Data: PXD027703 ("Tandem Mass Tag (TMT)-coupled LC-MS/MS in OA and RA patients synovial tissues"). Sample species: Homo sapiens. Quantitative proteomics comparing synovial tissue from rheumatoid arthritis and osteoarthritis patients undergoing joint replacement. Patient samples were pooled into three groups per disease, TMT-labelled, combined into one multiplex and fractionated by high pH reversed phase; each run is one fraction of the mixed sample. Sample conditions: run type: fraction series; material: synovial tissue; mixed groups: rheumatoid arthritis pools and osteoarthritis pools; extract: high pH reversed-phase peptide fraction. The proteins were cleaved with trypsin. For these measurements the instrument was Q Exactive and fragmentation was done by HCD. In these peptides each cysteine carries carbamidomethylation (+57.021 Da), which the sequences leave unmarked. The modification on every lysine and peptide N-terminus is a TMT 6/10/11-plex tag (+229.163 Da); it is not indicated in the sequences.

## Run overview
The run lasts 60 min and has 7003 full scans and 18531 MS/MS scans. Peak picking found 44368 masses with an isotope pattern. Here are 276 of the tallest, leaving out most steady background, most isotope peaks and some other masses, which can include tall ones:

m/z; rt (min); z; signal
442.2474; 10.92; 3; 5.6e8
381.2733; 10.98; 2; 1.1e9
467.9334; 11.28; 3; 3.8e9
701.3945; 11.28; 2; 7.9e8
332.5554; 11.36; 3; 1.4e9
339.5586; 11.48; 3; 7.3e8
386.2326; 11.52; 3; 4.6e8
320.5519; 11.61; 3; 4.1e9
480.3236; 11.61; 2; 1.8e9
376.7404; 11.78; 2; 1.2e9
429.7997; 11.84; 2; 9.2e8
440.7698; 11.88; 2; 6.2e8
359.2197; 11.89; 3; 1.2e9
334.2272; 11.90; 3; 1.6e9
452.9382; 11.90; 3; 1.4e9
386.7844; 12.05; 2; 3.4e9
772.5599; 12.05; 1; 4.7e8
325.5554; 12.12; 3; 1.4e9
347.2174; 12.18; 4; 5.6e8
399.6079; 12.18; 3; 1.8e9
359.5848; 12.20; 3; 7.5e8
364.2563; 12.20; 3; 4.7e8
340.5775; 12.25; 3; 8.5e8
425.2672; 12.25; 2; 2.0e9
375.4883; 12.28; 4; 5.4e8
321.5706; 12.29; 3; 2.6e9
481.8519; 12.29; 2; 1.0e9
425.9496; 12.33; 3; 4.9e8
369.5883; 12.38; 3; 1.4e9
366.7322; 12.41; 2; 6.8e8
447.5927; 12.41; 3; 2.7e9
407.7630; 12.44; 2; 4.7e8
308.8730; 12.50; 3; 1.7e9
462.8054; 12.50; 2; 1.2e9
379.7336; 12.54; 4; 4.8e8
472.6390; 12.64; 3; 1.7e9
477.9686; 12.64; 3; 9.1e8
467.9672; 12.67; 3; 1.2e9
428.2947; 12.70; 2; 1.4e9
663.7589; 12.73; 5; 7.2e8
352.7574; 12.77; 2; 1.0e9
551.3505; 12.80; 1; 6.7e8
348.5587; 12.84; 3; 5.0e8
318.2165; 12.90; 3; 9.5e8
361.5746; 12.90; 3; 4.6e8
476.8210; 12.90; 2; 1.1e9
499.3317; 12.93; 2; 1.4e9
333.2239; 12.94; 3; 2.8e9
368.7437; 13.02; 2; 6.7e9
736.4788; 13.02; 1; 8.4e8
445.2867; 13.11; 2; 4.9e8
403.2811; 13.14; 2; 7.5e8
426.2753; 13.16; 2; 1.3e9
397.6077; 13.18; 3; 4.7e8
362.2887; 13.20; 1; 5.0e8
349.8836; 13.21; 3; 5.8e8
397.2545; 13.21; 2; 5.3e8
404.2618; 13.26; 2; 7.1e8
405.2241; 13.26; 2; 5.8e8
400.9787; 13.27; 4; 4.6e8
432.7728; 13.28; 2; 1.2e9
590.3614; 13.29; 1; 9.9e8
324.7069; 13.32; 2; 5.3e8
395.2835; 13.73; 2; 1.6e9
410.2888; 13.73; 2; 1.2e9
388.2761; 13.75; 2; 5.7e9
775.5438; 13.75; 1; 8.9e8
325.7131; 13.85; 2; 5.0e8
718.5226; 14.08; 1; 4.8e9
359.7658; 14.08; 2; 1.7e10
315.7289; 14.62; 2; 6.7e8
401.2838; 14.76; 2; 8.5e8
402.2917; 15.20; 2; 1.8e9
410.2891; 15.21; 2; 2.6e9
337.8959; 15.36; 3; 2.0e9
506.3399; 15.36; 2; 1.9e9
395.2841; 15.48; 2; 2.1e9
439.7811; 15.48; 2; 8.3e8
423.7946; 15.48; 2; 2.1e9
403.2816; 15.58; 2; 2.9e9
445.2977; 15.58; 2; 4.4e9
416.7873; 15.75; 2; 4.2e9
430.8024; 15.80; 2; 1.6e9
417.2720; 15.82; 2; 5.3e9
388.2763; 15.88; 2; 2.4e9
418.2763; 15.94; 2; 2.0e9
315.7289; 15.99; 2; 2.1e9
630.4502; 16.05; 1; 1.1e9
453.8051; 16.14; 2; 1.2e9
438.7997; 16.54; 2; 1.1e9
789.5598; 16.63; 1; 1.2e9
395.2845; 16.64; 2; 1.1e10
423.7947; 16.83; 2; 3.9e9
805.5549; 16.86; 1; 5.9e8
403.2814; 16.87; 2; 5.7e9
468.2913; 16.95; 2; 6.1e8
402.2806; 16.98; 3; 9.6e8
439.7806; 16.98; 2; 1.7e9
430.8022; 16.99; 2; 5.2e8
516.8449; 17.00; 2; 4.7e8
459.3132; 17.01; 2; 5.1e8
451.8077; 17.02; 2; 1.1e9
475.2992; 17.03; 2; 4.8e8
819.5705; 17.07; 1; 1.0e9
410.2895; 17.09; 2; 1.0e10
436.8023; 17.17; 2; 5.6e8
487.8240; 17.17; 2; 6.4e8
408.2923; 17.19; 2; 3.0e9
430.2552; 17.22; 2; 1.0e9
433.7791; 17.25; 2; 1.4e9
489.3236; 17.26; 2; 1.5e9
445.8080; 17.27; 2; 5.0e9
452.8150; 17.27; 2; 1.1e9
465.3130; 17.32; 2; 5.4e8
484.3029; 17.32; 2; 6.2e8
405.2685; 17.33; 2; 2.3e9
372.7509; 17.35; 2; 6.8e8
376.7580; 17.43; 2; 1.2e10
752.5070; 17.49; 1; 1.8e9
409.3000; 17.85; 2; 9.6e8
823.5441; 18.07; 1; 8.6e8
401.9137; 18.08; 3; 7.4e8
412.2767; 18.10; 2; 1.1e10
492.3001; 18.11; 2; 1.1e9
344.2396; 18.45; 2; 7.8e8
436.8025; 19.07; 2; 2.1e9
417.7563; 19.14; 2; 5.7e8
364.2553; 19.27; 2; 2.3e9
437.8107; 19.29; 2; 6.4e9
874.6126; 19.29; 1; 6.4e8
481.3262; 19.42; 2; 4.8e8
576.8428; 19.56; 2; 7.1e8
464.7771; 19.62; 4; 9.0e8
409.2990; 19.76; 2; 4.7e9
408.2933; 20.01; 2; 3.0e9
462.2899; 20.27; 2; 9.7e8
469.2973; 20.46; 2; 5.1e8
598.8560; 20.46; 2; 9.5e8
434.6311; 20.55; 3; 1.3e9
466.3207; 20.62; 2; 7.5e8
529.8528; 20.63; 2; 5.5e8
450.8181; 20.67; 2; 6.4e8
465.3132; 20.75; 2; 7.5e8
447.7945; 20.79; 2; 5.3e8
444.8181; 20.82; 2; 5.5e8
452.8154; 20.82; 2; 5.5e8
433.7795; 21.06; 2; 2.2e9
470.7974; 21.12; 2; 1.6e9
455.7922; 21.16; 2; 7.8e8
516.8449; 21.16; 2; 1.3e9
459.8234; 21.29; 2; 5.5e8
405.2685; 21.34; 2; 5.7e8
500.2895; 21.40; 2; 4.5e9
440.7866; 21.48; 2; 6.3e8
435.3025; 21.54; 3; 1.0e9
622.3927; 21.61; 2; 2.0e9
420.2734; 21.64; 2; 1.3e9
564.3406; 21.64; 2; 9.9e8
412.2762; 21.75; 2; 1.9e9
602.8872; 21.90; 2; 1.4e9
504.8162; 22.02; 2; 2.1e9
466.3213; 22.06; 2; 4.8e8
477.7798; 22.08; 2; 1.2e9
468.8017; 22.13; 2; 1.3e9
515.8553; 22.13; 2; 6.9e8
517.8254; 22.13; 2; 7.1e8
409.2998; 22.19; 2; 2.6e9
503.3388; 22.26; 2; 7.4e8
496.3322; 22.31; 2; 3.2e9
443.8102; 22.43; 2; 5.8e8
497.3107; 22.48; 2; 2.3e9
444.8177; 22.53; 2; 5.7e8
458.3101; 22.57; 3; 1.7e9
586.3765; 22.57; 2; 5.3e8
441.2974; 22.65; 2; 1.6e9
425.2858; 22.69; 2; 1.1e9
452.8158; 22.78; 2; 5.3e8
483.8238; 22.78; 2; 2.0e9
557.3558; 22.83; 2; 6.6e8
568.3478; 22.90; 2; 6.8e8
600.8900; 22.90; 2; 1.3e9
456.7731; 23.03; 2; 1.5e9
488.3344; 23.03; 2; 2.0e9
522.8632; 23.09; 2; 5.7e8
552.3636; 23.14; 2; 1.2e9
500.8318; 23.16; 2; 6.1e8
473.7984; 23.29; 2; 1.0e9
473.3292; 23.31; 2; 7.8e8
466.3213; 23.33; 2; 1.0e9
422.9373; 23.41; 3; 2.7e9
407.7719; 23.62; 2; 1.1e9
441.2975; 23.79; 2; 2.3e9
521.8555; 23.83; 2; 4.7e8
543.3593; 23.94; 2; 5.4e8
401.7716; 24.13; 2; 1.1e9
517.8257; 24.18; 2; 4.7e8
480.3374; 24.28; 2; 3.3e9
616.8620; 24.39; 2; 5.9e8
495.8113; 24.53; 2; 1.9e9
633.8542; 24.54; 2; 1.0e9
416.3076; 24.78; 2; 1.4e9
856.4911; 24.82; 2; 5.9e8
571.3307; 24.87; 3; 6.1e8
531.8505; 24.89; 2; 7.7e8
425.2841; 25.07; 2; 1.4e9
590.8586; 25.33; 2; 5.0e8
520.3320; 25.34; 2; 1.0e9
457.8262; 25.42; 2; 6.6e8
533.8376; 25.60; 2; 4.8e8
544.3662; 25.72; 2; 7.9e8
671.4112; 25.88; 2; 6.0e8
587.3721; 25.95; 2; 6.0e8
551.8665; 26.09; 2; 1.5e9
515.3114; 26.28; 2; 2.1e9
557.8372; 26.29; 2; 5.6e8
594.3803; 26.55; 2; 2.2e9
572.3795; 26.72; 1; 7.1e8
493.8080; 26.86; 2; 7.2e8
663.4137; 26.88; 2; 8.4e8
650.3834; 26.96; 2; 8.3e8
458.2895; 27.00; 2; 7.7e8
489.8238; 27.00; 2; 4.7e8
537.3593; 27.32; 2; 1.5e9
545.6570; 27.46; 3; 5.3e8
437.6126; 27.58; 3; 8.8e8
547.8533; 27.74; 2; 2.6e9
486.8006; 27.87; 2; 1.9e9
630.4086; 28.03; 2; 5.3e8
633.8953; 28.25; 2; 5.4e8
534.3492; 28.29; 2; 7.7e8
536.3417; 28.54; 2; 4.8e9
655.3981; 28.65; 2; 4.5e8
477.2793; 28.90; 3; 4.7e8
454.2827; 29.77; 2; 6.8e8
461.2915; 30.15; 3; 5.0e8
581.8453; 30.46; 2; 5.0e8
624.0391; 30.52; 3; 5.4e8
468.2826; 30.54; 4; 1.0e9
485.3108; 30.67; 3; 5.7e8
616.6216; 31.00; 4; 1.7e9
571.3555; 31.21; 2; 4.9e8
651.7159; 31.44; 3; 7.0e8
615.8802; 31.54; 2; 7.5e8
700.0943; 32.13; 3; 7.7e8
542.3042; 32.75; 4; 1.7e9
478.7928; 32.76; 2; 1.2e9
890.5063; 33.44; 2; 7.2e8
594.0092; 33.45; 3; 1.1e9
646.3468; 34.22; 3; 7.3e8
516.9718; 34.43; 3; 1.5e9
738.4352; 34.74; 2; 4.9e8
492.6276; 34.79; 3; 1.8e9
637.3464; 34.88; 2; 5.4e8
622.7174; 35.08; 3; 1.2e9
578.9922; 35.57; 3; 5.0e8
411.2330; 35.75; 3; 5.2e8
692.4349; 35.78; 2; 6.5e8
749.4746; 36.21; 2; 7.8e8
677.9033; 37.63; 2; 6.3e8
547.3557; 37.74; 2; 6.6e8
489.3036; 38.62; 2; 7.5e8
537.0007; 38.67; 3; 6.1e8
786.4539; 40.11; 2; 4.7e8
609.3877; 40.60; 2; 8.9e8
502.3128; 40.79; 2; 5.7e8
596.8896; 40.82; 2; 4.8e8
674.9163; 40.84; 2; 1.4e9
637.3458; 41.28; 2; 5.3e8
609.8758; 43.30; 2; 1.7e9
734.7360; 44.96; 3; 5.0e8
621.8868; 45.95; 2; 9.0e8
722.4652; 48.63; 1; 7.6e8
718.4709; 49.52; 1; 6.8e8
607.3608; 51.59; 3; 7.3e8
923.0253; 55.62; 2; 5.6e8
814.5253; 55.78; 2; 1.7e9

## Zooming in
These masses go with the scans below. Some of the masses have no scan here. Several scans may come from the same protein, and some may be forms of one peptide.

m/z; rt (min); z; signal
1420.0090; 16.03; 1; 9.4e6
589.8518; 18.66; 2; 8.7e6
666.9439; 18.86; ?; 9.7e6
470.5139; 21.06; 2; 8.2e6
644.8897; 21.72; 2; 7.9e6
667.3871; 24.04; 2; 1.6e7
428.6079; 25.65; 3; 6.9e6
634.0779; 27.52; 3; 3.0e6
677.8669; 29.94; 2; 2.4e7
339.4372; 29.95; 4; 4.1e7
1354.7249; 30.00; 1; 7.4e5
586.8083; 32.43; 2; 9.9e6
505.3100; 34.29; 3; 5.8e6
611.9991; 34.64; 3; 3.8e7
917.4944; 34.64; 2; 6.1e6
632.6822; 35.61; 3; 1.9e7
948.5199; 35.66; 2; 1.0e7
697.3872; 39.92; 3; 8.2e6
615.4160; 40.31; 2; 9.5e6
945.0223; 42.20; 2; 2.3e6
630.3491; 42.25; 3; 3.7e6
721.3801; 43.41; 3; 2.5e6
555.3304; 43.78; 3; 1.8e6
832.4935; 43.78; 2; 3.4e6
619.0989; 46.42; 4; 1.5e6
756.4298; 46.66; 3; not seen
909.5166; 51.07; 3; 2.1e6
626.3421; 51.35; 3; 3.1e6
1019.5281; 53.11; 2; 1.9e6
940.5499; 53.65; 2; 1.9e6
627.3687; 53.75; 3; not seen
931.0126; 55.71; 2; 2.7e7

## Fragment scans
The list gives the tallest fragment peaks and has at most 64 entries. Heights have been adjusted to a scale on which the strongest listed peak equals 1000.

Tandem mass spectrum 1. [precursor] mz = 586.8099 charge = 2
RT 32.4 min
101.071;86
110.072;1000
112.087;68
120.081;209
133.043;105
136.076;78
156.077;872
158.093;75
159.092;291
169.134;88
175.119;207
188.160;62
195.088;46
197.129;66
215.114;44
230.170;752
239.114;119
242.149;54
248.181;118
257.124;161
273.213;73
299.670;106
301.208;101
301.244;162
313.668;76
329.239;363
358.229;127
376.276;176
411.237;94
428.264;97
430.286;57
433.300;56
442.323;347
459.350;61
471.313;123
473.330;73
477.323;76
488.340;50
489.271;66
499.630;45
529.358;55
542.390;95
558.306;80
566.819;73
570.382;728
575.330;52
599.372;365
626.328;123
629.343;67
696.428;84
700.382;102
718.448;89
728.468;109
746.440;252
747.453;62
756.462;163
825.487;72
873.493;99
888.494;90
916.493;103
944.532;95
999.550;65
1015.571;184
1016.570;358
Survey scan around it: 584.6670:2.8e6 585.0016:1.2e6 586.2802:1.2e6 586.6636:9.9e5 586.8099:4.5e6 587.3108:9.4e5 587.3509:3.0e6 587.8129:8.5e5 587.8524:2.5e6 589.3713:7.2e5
Fragment matches: imm. H at 110.072; y(1) at 156.077; intact tag at 230.170; b(3) at 570.382; b(1) at 329.239; b(2) at 442.323; imm. W at 159.092; b(4) at 756.462; a(1) at 301.244; y(2) at 257.124; y(2)-H2O at 239.114; a(4) at 728.468; imm. C(cam) at 133.043; b(5) at 916.493; a(3) at 542.390; a(5) at 888.494; imm. Q at 101.071; internal-IQ at 242.149
Suggested sequence: VIQWCTH (confident)
Source protein: S-phase kinase-associated protein 1 (SKP1, P63208)

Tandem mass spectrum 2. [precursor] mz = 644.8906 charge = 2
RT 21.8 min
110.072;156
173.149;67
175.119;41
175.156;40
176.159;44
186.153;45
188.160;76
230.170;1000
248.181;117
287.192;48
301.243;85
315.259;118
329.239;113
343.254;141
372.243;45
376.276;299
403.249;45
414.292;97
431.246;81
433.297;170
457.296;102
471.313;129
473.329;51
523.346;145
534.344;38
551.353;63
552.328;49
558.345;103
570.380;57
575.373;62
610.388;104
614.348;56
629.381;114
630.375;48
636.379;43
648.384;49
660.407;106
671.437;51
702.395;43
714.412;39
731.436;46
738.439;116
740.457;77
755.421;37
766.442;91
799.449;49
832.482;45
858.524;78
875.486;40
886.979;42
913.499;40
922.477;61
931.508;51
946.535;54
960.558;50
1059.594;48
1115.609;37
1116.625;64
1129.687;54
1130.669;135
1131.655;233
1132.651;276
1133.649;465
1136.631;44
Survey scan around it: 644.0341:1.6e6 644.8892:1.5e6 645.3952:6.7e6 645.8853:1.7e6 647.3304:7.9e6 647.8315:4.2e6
Fragment matches: intact tag at 230.170; y(1) at 376.276; imm. H at 110.072; y(2) at 523.346; b(4) at 629.381; b(1) at 329.239; y(3) at 660.407; b(3) at 558.345; b(2) at 457.296; b(5) at 766.442; a(1) at 301.243; y(6) at 960.558; y(4) at 731.436; y(5) at 832.482; p-NH3++ at 636.379; b(6) at 913.499; y(4)-NH3 at 714.412
Suggested sequence: VQTAHFK (confident)
Source protein: Complement component C8 alpha chain (C8A, P07357)

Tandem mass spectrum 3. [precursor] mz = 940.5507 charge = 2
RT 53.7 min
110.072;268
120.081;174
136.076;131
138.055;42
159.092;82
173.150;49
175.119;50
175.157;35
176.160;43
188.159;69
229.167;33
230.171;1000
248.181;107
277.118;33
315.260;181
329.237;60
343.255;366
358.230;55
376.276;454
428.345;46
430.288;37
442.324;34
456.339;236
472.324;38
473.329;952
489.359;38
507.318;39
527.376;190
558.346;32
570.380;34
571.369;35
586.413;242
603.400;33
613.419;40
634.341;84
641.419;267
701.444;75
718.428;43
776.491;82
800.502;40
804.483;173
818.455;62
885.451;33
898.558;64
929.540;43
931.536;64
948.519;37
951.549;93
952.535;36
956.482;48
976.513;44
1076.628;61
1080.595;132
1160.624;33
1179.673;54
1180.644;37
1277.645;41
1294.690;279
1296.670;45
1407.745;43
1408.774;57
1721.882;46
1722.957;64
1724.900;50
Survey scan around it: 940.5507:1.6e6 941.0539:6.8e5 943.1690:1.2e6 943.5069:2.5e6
Fragment matches: intact tag at 230.171; y(2) at 473.329; y(1) at 376.276; b(1) at 343.255; b(9) at 1294.690; b(4) at 641.419; y(3) at 586.413; b(2) at 456.339; b(3) at 527.376; a(1) at 315.260; imm. F at 120.081; b(5) at 804.483; b(7) at 1080.595; imm. Y at 136.076; b(6) at 951.549; a(5) at 776.491; y(4) at 701.444; y(7) at 1076.628; b(8) at 1179.673; a(2) at 428.345; y(5) at 800.502; internal-FE at 277.118
Suggested sequence: LLANYFEVDIPK (confident)
Source protein: Protein argonaute-1 (AGO1, Q9UL18)

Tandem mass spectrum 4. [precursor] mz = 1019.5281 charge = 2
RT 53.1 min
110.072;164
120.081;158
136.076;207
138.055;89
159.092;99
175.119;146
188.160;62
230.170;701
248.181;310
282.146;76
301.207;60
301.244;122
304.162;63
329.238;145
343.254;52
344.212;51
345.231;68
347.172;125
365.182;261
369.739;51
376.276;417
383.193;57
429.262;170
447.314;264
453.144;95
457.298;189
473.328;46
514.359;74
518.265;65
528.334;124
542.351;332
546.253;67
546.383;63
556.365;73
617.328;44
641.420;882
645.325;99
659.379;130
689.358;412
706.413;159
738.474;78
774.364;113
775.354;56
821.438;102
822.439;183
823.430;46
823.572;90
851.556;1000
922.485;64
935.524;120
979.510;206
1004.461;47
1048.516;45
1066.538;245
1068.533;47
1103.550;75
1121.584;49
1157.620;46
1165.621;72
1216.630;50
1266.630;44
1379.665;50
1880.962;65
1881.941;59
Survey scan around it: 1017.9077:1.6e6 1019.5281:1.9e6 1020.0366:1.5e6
Fragment matches: intact tag at 230.170; y(7) at 689.358; imm. Y at 136.076; b(2) at 457.298; b(5) at 822.439; y(1) at 175.119; b(1) at 329.238; b(4) at 659.379; b(3) at 528.334; a(1) at 301.244; b(6) at 935.524; imm. W at 159.092; y(10) at 1103.550; y(11) at 1216.630
Suggested sequence: VQAMYIWIDGTGEGLR (probable)
Source protein: Glutamine synthetase (GLUL, P15104)

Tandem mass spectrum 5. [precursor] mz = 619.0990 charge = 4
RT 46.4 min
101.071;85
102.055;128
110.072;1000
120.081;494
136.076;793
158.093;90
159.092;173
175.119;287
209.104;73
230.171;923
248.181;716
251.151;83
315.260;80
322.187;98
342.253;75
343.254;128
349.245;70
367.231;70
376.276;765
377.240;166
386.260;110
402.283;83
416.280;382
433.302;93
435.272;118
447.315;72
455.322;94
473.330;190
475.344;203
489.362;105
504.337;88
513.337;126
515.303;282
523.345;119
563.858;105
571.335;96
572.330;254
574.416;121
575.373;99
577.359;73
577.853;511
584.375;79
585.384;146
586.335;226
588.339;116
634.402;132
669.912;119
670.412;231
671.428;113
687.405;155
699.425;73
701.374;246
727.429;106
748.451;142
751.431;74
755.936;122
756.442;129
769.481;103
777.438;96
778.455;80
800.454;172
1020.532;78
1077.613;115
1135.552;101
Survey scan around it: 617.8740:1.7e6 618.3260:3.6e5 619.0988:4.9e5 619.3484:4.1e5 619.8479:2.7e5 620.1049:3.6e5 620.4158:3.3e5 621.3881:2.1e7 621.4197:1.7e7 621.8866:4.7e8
Fragment matches: imm. H at 110.072; intact tag at 230.171; imm. Y at 136.076; b(6)++ at 577.853; imm. F at 120.081; b(3)++ at 416.280; y(1) at 175.119; y(4) at 572.330; y(5) at 701.374; y(6) at 800.454; b(1) at 377.240; b(7)++ at 634.402; b(10)++ iso1 at 756.442; imm. E at 102.055; b(5)++ at 513.337; b(10)++ at 755.936; b(8)++ at 669.912; y(3) at 435.272; b(9)++ at 727.429; y(9) at 1135.552; y(2) at 322.187; internal-PK at 455.322; y(1)-NH3 at 158.093; internal-HL at 251.151; y(8) at 1020.532; a(1) at 349.245
Suggested sequence: FPKPPEIAN(deam)GYVEHLFR (confident)
Source protein: Haptoglobin-related protein (HPR, P00739)

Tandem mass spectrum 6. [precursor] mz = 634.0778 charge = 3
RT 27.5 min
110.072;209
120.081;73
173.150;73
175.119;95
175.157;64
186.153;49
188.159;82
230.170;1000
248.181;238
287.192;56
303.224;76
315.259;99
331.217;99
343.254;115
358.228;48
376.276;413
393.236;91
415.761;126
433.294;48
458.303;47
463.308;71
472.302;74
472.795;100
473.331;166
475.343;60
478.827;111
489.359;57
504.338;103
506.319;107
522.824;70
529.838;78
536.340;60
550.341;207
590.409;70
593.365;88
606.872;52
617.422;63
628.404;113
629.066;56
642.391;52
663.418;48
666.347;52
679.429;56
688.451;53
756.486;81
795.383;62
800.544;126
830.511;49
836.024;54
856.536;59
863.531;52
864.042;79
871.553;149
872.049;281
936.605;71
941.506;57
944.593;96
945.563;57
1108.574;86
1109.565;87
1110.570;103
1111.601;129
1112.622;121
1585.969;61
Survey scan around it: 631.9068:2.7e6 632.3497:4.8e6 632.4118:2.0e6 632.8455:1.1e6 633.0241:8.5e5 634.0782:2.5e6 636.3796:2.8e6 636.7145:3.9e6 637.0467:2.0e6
Fragment matches: intact tag at 230.170; y(1) at 376.276; y(5) at 800.544; b(1) at 343.254; p-NH3+++ at 628.404; y(6)++ at 478.827; b(4)++ at 472.795; a(1) at 315.259; y(3) at 590.409; y(7)++ at 536.340; y(2) at 489.359; y(3)-NH3++ at 287.192
Suggested sequence: IKEDRPITIK (confident)
Source protein: Vacuolar protein sorting-associated protein 28 homolog (VPS28, Q9UK41)

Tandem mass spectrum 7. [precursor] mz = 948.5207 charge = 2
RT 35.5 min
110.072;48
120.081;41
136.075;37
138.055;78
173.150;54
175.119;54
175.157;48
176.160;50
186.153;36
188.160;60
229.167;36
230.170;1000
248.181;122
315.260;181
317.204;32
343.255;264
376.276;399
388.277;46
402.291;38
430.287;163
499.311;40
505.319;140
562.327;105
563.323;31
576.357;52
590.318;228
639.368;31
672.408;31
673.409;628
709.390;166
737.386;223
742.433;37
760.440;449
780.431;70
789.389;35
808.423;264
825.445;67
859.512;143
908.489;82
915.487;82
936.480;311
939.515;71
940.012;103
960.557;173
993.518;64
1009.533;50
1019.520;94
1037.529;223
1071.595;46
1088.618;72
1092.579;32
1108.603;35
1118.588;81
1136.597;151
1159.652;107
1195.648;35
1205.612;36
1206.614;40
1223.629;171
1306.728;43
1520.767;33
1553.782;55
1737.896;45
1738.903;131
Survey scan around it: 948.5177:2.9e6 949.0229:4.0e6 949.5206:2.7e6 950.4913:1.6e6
Fragment matches: intact tag at 230.170; y(4) at 673.409; y(5) at 760.440; y(1) at 376.276; b(6) at 936.480; b(5) at 808.423; b(1) at 343.255; b(3) at 590.318; b(4) at 737.386; b(7) at 1037.529; a(1) at 315.260; y(7) at 960.557; b(9) at 1223.629; a(4) at 709.390; b(2) at 430.287; b(8) at 1136.597; y(6) at 859.512; y(2) at 505.319; y(9) at 1159.652; a(3) at 562.327; p-NH3++ at 940.012; b(7)-H2O at 1019.520; a(6) at 908.489; b(8)-H2O at 1118.588; y(8) at 1088.618; p-H2O++ at 939.515; a(5) at 780.431; y(12) at 1553.782; y(3) at 576.357; a(7) at 1009.533; y(8)-NH3 at 1071.595; y(10) at 1306.728; imm. F at 120.081; b(9)-NH3 at 1206.614; a(2) at 402.291; y(5)-H2O at 742.433; b(9)-H2O at 1205.612; a(8) at 1108.603; b(12) at 1520.767
Suggested sequence: LSCFAQTVSPAEK (confident)
Source protein: Fascin (FSCN1, Q16658)

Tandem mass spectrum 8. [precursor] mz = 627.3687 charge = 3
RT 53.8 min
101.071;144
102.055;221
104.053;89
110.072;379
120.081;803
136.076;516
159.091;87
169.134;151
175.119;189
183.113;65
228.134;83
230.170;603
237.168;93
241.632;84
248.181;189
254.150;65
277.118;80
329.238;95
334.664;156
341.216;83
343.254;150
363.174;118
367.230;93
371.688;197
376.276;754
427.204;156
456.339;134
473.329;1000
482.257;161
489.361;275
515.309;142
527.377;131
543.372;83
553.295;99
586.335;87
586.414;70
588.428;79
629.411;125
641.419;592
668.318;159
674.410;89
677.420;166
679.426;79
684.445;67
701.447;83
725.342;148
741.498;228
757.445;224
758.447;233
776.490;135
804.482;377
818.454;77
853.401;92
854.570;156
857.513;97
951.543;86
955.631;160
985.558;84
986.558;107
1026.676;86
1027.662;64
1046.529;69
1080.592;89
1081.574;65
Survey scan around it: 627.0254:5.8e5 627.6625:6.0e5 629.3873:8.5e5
Same neutral mass as scan 3, in a different charge state and at about the same time. Recurring here: scan 3's b(4), b(5), b(6), b(7), y(1), y(2), y(3) and y(4).
Fragment matches: y(2) at 473.329; imm. F at 120.081; y(1) at 376.276; intact tag at 230.170; b(4) at 641.419; imm. Y at 136.076; b(5) at 804.482; imm. E at 102.055; b(1) at 343.254; a(5) at 776.490; b(2) at 456.339; b(3) at 527.377; y(2)++ at 237.168; b(7) at 1080.592; b(6) at 951.543; y(4) at 701.447; internal-FE at 277.118; y(3) at 586.414
Suggested sequence: LLANYFEVDIPK (confident)
Source protein: Protein argonaute-1 (AGO1, Q9UL18)

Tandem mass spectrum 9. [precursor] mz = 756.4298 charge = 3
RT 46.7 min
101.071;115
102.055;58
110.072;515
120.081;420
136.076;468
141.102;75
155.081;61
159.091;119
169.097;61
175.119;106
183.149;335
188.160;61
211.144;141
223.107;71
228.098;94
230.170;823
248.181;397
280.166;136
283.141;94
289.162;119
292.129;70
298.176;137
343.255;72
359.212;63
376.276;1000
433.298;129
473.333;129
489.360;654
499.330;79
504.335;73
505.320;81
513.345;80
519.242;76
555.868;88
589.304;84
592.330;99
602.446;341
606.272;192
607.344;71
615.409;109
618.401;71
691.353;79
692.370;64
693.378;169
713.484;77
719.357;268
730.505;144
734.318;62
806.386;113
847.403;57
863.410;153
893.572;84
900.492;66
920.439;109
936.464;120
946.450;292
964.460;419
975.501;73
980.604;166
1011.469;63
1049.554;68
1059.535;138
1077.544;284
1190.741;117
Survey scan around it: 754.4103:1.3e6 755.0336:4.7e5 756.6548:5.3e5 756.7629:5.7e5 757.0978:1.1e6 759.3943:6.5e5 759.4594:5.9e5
Fragment matches: y(1) at 376.276; intact tag at 230.170; y(2) at 489.360; imm. Y at 136.076; b(7) at 964.460; y(3) at 602.446; internal-LP-CO at 183.149; b(7)-H2O at 946.450; b(8) at 1077.544; b(4) at 719.357; b(3) at 606.272; y(6) at 980.604; b(6) at 863.410; y(4) at 730.505; internal-LP at 211.144; b(8)-H2O at 1059.535; internal-PIS at 298.176; internal-PIS-H2O at 280.166; a(7) at 936.464; y(8) at 1190.741; imm. Q at 101.071; b(5) at 806.386; y(5) at 893.572; y(4)-NH3 at 713.484; b(2) at 519.242; internal-YQ at 292.129; a(8) at 1049.554; imm. E at 102.055
Suggested sequence: CESISGTLPISYQLLK (confident)
Source protein: Platelet endothelial cell adhesion molecule (PECAM1, P16284)

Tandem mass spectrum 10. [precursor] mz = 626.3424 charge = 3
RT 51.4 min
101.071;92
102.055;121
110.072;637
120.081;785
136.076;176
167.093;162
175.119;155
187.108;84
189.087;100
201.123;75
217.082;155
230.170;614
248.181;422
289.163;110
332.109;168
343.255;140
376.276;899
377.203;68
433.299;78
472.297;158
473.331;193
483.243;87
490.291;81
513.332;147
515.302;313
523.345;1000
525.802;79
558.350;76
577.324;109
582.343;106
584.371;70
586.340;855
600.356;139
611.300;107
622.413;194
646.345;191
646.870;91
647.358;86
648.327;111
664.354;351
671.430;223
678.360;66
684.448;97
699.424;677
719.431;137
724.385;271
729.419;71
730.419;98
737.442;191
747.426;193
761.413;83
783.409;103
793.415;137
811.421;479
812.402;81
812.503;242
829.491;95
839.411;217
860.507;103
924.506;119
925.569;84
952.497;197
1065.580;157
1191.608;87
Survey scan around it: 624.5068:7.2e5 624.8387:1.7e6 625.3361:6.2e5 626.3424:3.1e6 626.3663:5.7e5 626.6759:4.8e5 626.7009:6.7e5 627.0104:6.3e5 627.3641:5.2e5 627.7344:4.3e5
Fragment matches: y(2) at 523.345; y(1) at 376.276; imm. F at 120.081; intact tag at 230.170; b(5) at 811.421; b(4) at 664.354; y(3) at 622.413; b(5)-CH4SO at 747.426; b(4)-H2O at 646.345; y(4) at 737.442; internal-SED at 332.109; b(4)-CH4SO at 600.356; y(4)-H2O at 719.431; b(5)-H2O at 793.415; imm. E at 102.055; b(6) at 924.506; b(3) at 577.324; b(6)-CH4SO at 860.507; b(9)-CH4SO at 1191.608; b(2) at 490.291; b(1) at 377.203
Suggested sequence: M(ox)LSSFLSEDVFK (confident)
Source protein: Aminopeptidase N (ANPEP, P15144)

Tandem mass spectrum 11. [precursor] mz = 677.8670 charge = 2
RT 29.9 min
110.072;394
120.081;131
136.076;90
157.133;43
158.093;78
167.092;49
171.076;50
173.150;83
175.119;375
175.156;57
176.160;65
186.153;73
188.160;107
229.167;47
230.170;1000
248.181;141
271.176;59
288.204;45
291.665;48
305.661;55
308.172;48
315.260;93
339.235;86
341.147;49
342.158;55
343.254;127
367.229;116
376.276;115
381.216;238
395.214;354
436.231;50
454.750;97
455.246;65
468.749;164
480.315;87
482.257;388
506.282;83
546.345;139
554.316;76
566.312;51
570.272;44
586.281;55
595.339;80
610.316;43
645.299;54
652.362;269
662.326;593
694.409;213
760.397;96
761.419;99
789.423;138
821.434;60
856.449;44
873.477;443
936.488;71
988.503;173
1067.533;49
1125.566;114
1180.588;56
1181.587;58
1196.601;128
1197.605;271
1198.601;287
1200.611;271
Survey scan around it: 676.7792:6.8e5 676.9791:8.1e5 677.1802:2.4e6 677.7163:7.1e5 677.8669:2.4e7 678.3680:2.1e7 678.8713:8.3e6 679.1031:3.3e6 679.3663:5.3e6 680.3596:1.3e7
Fragment matches: intact tag at 230.170; y(7) at 873.477; imm. H at 110.072; b(2) at 482.257; y(1) at 175.119; b(5)++ at 395.214; b(4) at 652.362; y(8) at 988.503; b(6)++ at 468.749; b(5) at 789.423; imm. F at 120.081; b(1) at 367.229; y(6) at 760.397; a(1) at 339.235; b(3) at 595.339; y(1)-NH3 at 158.093; b(6) at 936.488; y(2)-NH3 at 271.176; internal-GHF at 342.158; y(4) at 566.312; b(7) at 1067.533; internal-LGH at 308.172; y(2) at 288.204; y(7)-NH3 at 856.449
Suggested sequence: HDLGHFMLR (confident)
Source protein: Flavin reductase (NADPH) (BLVRB, P30043)

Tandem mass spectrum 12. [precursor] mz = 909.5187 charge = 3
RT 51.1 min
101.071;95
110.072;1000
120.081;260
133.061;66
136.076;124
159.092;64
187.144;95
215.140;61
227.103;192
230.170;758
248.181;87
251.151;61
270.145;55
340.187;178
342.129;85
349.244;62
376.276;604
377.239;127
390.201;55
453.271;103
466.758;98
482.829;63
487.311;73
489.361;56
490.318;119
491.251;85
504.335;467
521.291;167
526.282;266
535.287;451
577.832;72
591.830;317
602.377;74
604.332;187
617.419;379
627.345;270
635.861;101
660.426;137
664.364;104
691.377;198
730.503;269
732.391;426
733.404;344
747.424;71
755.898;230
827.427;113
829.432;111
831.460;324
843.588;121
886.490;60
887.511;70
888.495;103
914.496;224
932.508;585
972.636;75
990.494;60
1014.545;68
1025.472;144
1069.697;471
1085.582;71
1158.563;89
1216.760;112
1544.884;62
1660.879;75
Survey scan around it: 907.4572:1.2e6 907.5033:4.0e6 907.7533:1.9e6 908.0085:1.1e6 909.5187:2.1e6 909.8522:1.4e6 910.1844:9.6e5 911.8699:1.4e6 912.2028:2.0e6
Fragment matches: imm. H at 110.072; intact tag at 230.170; y(1) at 376.276; b(6) at 932.508; y(2) at 504.335; b(7)++ at 535.287; b(4) at 732.391; y(3) at 617.419; b(5) at 831.460; b(8)++ at 591.830; b(9)++ at 627.345; y(4) at 730.503; b(7)-H2O++ at 526.282; imm. F at 120.081; b(11)++ at 755.898; b(6)-H2O at 914.496; b(10)++ at 691.377; internal-PE at 227.103; b(3) at 604.332; internal-PEI at 340.187; y(5) at 843.588; y(8) at 1216.760; b(12)++ at 829.432; internal-PEII at 453.271; internal-TI-CO at 187.144; imm. Q at 101.071; b(2) at 491.251; y(6) at 972.636; y(2)-NH3 at 487.311; y(11) at 1544.884; internal-HL at 251.151; internal-TI at 215.140; b(1) at 390.201
Suggested sequence: CTIQVTHLAQEFPEIIIQK (confident)
Source protein: Platelet endothelial cell adhesion molecule (PECAM1, P16284)
Likely also present: FLQDYFDGNLK/2 at m/z 909.49, with y(2) at 489.361; y(4) at 660.426; b(4) at 733.404; y(7) at 1085.582; b(7) at 1158.563

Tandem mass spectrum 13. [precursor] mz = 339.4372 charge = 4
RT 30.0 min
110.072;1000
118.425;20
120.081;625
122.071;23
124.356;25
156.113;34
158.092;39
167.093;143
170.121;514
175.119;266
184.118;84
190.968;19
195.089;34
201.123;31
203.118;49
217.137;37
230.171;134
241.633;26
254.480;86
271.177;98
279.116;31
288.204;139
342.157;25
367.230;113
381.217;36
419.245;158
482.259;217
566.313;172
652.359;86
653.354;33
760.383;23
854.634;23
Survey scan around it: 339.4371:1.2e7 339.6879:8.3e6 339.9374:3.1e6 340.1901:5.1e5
Same neutral mass as scan 11, at another charge and at about the same time. Recurring here: that scan's b(1), b(2), b(4), y(1), y(2) and y(4).
Fragment matches: imm. H at 110.072; imm. F at 120.081; y(1) at 175.119; b(2) at 482.259; y(4) at 566.313; y(3) at 419.245; internal-GH-CO at 167.093; y(2) at 288.204; intact tag at 230.171; b(1) at 367.230; y(2)-NH3 at 271.177; b(4) at 652.359; b(1)++ at 184.118; y(1)-NH3 at 158.092; internal-GH at 195.089; internal-FM at 279.116; b(2)++ at 241.633; internal-GHF at 342.157
Suggested sequence: HDLGHFMLR (confident)
Source protein: Flavin reductase (NADPH) (BLVRB, P30043)

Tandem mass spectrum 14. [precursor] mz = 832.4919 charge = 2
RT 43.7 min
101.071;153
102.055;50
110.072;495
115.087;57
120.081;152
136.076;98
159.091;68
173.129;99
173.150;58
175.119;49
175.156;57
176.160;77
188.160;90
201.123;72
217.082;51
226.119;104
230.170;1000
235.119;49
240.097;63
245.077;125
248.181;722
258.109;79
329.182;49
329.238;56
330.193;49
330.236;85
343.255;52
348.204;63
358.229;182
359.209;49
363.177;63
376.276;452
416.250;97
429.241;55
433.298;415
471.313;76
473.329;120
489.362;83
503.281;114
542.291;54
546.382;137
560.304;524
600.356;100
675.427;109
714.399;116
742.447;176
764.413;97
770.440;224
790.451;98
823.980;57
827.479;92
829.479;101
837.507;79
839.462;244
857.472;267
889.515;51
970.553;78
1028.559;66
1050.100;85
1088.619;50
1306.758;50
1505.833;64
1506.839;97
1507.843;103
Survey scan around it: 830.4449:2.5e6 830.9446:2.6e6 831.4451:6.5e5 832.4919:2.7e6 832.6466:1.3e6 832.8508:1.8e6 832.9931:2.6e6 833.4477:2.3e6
Fragment matches: intact tag at 230.170; y(1) at 376.276; b(1) at 358.229; imm. Q at 101.071; imm. F at 120.081; b(4) at 714.399; b(3) at 600.356; b(5) at 827.479; a(1) at 330.236; y(2) at 489.362; y(5) at 837.507; b(2) at 471.313; b(7) at 1028.559; p-NH3++ at 823.980; imm. E at 102.055; y(9) at 1306.758
Suggested sequence: QLENLSNFIK (confident)
Source protein: Calponin-2 (CNN2, Q99439)

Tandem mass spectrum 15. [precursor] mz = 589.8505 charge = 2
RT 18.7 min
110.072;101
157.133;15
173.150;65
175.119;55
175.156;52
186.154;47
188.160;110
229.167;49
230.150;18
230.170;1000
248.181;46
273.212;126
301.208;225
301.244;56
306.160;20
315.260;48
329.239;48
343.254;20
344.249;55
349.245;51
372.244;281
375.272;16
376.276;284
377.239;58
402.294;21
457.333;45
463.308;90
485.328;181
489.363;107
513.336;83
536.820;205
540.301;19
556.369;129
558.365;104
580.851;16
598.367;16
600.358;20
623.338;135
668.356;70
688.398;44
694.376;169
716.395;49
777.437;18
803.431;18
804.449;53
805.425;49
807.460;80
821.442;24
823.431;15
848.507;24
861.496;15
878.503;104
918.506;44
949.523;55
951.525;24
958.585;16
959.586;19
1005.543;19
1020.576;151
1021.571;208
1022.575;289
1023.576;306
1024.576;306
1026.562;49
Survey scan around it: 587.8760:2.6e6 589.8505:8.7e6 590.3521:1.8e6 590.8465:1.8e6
Fragment matches: intact tag at 230.170; y(1) at 376.276; b(2) at 372.244; b(1) at 301.208; b(3) at 485.328; y(4) at 694.376; y(3) at 623.338; b(4) at 556.369; a(1) at 273.212; y(6) at 878.503; y(2) at 463.308; y(5) at 807.460; a(2) at 344.249; b(5) at 716.395; a(3) at 457.333; a(5) at 688.398; b(6) at 803.431; p-H2O++ at 580.851
Suggested sequence: AALACSK (confident)
Source protein: Aminopeptidase N (ANPEP, P15144) (or a close relative)

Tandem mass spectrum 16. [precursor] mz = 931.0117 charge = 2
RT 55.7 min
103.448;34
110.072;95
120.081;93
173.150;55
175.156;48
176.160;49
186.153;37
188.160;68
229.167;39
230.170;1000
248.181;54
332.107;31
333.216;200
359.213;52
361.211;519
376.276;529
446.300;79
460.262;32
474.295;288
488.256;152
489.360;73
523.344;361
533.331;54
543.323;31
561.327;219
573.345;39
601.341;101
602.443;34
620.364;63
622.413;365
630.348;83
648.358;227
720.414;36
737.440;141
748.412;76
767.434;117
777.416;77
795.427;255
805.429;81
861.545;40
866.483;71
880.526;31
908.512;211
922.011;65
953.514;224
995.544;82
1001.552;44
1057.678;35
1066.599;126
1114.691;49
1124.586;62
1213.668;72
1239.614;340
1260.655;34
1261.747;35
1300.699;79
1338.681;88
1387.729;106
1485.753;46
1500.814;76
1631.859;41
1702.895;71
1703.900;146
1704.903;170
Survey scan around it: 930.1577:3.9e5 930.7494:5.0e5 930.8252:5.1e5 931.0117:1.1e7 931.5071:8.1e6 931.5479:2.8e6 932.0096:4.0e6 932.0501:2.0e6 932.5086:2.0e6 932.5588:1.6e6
Relative to scan 10, this peptide measures about 16.00 Da lighter. Recurring here: scan 10's y(1), y(2), y(3) and y(4). Shifted by that mass: that scan's b(1) to 361.211, b(2) to 474.295, b(3) to 561.327, b(4) to 648.358, b(5) to 795.427.
Fragment matches: intact tag at 230.170; y(1) at 376.276; b(1) at 361.211; y(3) at 622.413; y(2) at 523.344; b(9) at 1239.614; b(2) at 474.295; b(5) at 795.427; b(4) at 648.358; y(6) at 953.514; b(3) at 561.327; b(6) at 908.512; a(1) at 333.216; y(4) at 737.440; y(7) at 1066.599; a(5) at 767.434; y(10) at 1387.729; imm. F at 120.081; b(10) at 1338.681; b(4)-H2O at 630.348; b(7) at 995.544; y(9) at 1300.699; a(2) at 446.300; b(5)-H2O at 777.416; y(11) at 1500.814; y(8) at 1213.668; y(5) at 866.483; p-H2O++ at 922.011; a(4) at 620.364; b(8) at 1124.586; a(3) at 533.331; b(11) at 1485.753; y(4)-NH3 at 720.414; internal-SED at 332.107
Suggested sequence: MLSSFLSEDVFK (confident)
Source protein: Aminopeptidase N (ANPEP, P15144)

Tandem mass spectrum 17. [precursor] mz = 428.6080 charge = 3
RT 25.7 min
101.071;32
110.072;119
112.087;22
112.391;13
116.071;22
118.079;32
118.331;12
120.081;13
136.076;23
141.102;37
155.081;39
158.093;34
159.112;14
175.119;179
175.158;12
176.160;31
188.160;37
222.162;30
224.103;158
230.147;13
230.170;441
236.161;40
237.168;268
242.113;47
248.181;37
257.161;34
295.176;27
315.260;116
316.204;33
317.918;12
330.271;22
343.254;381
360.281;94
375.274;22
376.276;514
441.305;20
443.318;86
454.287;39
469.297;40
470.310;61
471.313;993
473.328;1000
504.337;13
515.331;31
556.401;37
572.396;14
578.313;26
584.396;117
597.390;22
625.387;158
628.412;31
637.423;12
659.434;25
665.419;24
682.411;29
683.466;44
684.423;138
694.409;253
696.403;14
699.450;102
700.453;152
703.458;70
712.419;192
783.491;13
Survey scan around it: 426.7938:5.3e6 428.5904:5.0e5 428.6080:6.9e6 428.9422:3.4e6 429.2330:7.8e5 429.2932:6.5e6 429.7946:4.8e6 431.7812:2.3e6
Fragment matches: y(2) at 473.328; b(2) at 471.313; y(1) at 376.276; intact tag at 230.170; b(1) at 343.254; y(2)++ at 237.168; b(5)-H2O at 694.409; b(5) at 712.419; internal-PGS-H2O at 224.103; b(4) at 625.387; a(5) at 684.423; a(1) at 315.260; a(2) at 443.318; internal-PGS at 242.113; b(2)-NH3 at 454.287; internal-PG at 155.081; imm. Q at 101.071; y(4) at 659.434; a(4) at 597.390; y(3) at 572.396
Suggested sequence: LQPGSVPK (confident)
Source protein: Calponin-2 (CNN2, Q99439)

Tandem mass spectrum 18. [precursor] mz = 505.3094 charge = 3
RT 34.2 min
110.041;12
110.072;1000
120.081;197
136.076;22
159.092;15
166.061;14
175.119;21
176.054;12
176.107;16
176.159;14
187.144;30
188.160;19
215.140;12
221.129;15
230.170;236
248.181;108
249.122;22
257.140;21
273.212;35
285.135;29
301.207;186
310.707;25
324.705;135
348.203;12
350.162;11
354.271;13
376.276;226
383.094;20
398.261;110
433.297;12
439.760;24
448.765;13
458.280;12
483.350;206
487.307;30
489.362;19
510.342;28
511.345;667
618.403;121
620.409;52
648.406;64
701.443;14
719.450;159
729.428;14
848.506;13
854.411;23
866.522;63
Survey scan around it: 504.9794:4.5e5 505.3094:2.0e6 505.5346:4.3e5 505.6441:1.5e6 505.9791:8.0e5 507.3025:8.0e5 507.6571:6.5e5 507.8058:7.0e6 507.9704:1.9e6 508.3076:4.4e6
Fragment matches: imm. H at 110.072; b(3) at 511.345; intact tag at 230.170; y(1) at 376.276; a(3) at 483.350; imm. F at 120.081; b(1) at 301.207; y(4) at 719.450; b(4)++ at 324.705; y(3) at 618.403; b(2) at 398.261; b(4) at 648.406; y(5) at 866.522; a(4) at 620.409; a(1) at 273.212; y(2)-H2O at 487.307; internal-TI-CO at 187.144; internal-HF at 285.135; b(6)-H2O++ at 439.760; internal-FT at 249.122; internal-HF-CO at 257.140; internal-FT-CO at 221.129; y(4)-H2O at 701.443; b(6)++ at 448.765; y(5)-H2O at 848.506; internal-TI at 215.140; internal-PIH at 348.203
Suggested sequence: APIHFTIEK (confident)
Source protein: Platelet endothelial cell adhesion molecule (PECAM1, P16284)

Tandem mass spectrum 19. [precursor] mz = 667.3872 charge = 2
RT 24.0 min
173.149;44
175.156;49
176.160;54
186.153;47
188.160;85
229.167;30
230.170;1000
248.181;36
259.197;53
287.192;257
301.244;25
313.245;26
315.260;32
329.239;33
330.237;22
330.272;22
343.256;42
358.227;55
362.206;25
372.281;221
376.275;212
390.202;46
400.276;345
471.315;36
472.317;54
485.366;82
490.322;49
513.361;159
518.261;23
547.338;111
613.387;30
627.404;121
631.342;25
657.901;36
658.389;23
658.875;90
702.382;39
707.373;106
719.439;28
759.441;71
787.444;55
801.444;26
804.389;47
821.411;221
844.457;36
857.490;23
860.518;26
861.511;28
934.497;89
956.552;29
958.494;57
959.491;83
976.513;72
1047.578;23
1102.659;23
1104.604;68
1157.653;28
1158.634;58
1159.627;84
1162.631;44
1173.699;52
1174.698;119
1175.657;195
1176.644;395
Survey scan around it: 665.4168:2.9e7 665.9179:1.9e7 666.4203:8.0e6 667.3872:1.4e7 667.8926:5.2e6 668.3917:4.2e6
Fragment matches: intact tag at 230.170; b(2) at 400.276; b(1) at 287.192; a(2) at 372.281; y(5) at 821.411; y(1) at 376.275; b(3) at 513.361; b(4) at 627.404; y(3) at 547.338; y(4) at 707.373; p-NH3++ at 658.875; y(6) at 934.497; a(3) at 485.366; a(5) at 759.441; b(7) at 958.494; b(5) at 787.444; a(1) at 259.197; y(2) at 490.322; y(5)-NH3 at 804.389; b(6) at 844.457; p-H2O++ at 658.389; y(7) at 1047.578
Suggested sequence: GLINCGNK (confident)
Source protein: Fascin (FSCN1, Q16658)

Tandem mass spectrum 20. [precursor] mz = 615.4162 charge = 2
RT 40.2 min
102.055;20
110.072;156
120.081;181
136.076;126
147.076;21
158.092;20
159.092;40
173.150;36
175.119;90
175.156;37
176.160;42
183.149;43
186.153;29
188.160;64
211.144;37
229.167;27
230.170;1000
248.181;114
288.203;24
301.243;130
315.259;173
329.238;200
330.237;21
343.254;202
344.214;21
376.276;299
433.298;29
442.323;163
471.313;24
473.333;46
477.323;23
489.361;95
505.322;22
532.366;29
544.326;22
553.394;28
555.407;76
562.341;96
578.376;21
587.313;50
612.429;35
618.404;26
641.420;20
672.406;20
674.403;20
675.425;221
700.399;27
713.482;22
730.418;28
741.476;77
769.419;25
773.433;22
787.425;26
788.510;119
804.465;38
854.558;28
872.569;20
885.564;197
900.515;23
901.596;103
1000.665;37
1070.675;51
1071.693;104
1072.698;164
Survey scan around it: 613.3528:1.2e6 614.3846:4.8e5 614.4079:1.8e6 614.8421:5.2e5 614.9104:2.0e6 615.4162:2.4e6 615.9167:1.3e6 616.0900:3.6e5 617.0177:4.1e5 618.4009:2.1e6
Fragment matches: intact tag at 230.170; y(1) at 376.276; y(4) at 675.425; b(1) at 329.238; b(2) at 442.323; a(1) at 301.243; y(5) at 788.510; y(6) at 901.596; y(2) at 489.361; b(5) at 741.476; b(3) at 555.407; b(4) at 612.429; b(6) at 854.558; y(3) at 618.404; imm. E at 102.055
Suggested sequence: VLLGELK (confident)
Source protein: Protein kinase C delta type (PRKCD, Q05655)

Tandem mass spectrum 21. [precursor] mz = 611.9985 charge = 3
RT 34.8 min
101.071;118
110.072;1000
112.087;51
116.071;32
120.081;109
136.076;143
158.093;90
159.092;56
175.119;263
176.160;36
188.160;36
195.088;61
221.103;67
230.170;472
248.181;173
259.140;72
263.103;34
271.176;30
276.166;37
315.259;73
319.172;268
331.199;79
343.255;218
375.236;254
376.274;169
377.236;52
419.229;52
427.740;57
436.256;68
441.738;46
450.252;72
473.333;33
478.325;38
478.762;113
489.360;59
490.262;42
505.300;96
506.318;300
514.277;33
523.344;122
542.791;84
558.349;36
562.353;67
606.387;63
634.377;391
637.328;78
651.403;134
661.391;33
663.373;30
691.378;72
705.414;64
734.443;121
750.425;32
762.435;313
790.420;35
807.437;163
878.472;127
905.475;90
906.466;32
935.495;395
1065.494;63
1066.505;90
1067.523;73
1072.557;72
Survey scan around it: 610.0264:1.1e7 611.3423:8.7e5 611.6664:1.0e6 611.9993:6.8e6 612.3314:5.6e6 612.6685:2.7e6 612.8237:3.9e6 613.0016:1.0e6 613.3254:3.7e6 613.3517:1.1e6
Fragment matches: imm. H at 110.072; intact tag at 230.170; y(9) at 935.495; b(3) at 634.377; b(4) at 762.435; b(2) at 506.318; y(5)++ at 319.172; y(1) at 175.119; y(3) at 375.236; b(1) at 343.255; y(7) at 807.437; imm. Y at 136.076; y(8) at 878.472; a(4) at 734.443; imm. Q at 101.071; b(6)++ at 478.762; imm. F at 120.081; y(1)-NH3 at 158.093; b(8)++ at 542.791; y(5) at 637.328; a(1) at 315.259; y(2)-NH3 at 259.140; y(10) at 1072.557; b(5)++ at 450.252; a(3) at 606.387; internal-HG at 195.088; imm. R-NH3 at 112.087; b(5)-NH3++ at 441.738; y(4) at 490.262; a(2) at 478.325; y(2) at 276.166; internal-FD at 263.103; b(7)++ at 514.277
Suggested sequence: LYQQHGAGLFDVTR (confident)
Source protein: Tripeptidyl-peptidase 1 (TPP1, O14773)

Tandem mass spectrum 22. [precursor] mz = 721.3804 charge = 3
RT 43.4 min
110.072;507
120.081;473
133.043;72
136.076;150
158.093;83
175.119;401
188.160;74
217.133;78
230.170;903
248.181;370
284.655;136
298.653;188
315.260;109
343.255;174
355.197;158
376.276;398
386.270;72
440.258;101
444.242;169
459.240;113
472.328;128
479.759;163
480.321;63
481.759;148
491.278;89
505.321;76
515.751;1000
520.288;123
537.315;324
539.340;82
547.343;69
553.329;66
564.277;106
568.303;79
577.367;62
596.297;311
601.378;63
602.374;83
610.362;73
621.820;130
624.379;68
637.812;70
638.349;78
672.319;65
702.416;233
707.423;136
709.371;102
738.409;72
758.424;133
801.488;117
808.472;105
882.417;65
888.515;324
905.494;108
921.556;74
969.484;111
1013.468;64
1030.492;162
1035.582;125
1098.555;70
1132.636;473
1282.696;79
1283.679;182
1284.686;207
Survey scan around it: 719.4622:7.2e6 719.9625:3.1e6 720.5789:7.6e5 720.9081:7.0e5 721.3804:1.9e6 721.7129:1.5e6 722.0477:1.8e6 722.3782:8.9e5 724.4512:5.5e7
Fragment matches: b(7)++ at 515.751; intact tag at 230.170; y(10) at 1132.636; imm. F at 120.081; y(1) at 175.119; y(8) at 888.515; y(6) at 702.416; b(7) at 1030.492; y(4) at 472.328; y(9) at 1035.582; y(7) at 801.488; b(8)++ at 564.277; y(1)-NH3 at 158.093; b(5)-NH3 at 738.409; b(1) at 386.270; imm. C(cam) at 133.043; b(9)++ at 637.812; b(3)-NH3 at 553.329; b(10)-H2O++ at 672.319; b(7)-NH3 at 1013.468
Suggested sequence: RPSANCDPFSVTEALIR (confident)
Source protein: Glutamine synthetase (GLUL, P15104)
Likely also present: DNHLLGTFDLTGIPPAPR/3 at m/z 721.73, with y(4) at 440.258; b(2) at 459.240; y(5) at 537.315; b(3) at 596.297; y(7) at 707.423; y(8) at 808.472; y(9) at 921.556

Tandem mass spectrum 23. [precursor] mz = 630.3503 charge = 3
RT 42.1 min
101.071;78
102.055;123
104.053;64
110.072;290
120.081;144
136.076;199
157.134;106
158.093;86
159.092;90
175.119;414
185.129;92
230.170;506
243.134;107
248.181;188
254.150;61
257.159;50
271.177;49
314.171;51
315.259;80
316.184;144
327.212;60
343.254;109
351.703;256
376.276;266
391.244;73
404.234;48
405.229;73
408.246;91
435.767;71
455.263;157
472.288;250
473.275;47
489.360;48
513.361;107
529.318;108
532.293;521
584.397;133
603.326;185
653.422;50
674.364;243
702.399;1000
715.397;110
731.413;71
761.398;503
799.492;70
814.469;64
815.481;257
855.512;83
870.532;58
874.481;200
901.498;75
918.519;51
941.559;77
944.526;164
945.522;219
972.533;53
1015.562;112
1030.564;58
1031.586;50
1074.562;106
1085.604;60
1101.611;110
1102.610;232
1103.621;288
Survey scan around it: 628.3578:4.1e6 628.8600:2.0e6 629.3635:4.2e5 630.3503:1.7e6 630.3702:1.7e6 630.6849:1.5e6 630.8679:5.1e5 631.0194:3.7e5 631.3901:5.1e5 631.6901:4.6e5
Fragment matches: b(5) at 702.399; b(3) at 532.293; intact tag at 230.170; y(7) at 761.398; y(1) at 175.119; b(6) at 815.481; y(4) at 472.288; y(6) at 674.364; y(9) at 945.522; y(8) at 874.481; y(5) at 603.326; b(7) at 944.526; y(4)-NH3 at 455.263; imm. E at 102.055; b(8) at 1015.562; internal-IE at 243.134; internal-AI-CO at 157.134; y(10) at 1074.562; internal-AI at 185.129; y(1)-NH3 at 158.093; imm. Q at 101.071; imm. M at 104.053; internal-AIE at 314.171; y(2)-NH3 at 257.159; b(2) at 404.234
Suggested sequence: SSQVAIEALSAMPTVR (confident)
Source protein: Antigen peptide transporter 1 (TAP1, Q03518)

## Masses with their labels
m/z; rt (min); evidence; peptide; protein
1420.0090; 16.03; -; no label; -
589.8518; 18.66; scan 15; AALACSK; ANPEP (or a close relative)
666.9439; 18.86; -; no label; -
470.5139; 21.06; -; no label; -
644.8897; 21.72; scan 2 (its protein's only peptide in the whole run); VQTAHFK; C8A (rests on one peptide)
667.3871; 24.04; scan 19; GLINCGNK; FSCN1
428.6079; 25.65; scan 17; LQPGSVPK; CNN2
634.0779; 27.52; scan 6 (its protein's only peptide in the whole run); IKEDRPITIK; VPS28 (rests on one peptide)
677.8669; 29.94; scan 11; HDLGHFMLR; BLVRB
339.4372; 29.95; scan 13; HDLGHFMLR; BLVRB
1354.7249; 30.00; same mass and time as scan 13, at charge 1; HDLGHFMLR; BLVRB
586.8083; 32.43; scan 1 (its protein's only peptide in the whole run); VIQWCTH; SKP1 (rests on one peptide)
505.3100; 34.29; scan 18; APIHFTIEK; PECAM1
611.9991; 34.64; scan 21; LYQQHGAGLFDVTR; TPP1
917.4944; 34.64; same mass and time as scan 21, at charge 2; LYQQHGAGLFDVTR; TPP1
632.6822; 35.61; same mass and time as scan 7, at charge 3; LSCFAQTVSPAEK; FSCN1
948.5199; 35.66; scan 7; LSCFAQTVSPAEK; FSCN1
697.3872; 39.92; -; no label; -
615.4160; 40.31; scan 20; VLLGELK; PRKCD
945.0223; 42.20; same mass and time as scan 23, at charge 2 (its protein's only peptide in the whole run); SSQVAIEALSAMPTVR; TAP1 (rests on one peptide)
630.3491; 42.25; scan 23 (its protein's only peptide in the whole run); SSQVAIEALSAMPTVR; TAP1 (rests on one peptide)
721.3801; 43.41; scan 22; RPSANCDPFSVTEALIR; GLUL
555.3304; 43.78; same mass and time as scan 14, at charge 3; QLENLSNFIK; CNN2
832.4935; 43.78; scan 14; QLENLSNFIK; CNN2
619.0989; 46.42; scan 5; FPKPPEIAN(deam)GYVEHLFR; HPR
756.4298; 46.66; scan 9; CESISGTLPISYQLLK; PECAM1
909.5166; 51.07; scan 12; CTIQVTHLAQEFPEIIIQK; PECAM1
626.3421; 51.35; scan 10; M(ox)LSSFLSEDVFK; ANPEP
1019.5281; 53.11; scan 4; VQAMYIWIDGTGEGLR; GLUL
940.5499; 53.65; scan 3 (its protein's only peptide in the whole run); LLANYFEVDIPK; AGO1 (rests on one peptide)
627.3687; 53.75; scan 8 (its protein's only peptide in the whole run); LLANYFEVDIPK; AGO1 (rests on one peptide)
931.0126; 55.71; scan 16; MLSSFLSEDVFK; ANPEP

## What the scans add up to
- Scans 4 and 22: 2 peptides of Glutamine synthetase (GLUL, P15104). These scans cover residues 26-41 and 341-357 of its 373 residues.
- Scans 7 and 19: 2 peptides of Fascin (FSCN1, Q16658). These scans cover residues 15-22 and 119-131 of its 493 residues.
- Scans 9, 12 and 18: 3 peptides of Platelet endothelial cell adhesion molecule (PECAM1, P16284). These scans cover residues 159-167, 256-274 and 431-446 of its 738 residues.
- Scans 10, 15 and 16: 2 peptides of Aminopeptidase N (ANPEP, P15144). These scans cover residues 486-497 and 830-836 of its 967 residues. 1 of the peptides could also come from a close relative.
- Scans 14 and 17: 2 peptides of Calponin-2 (CNN2, Q99439). These scans cover residues 67-74 and 84-93 of its 309 residues.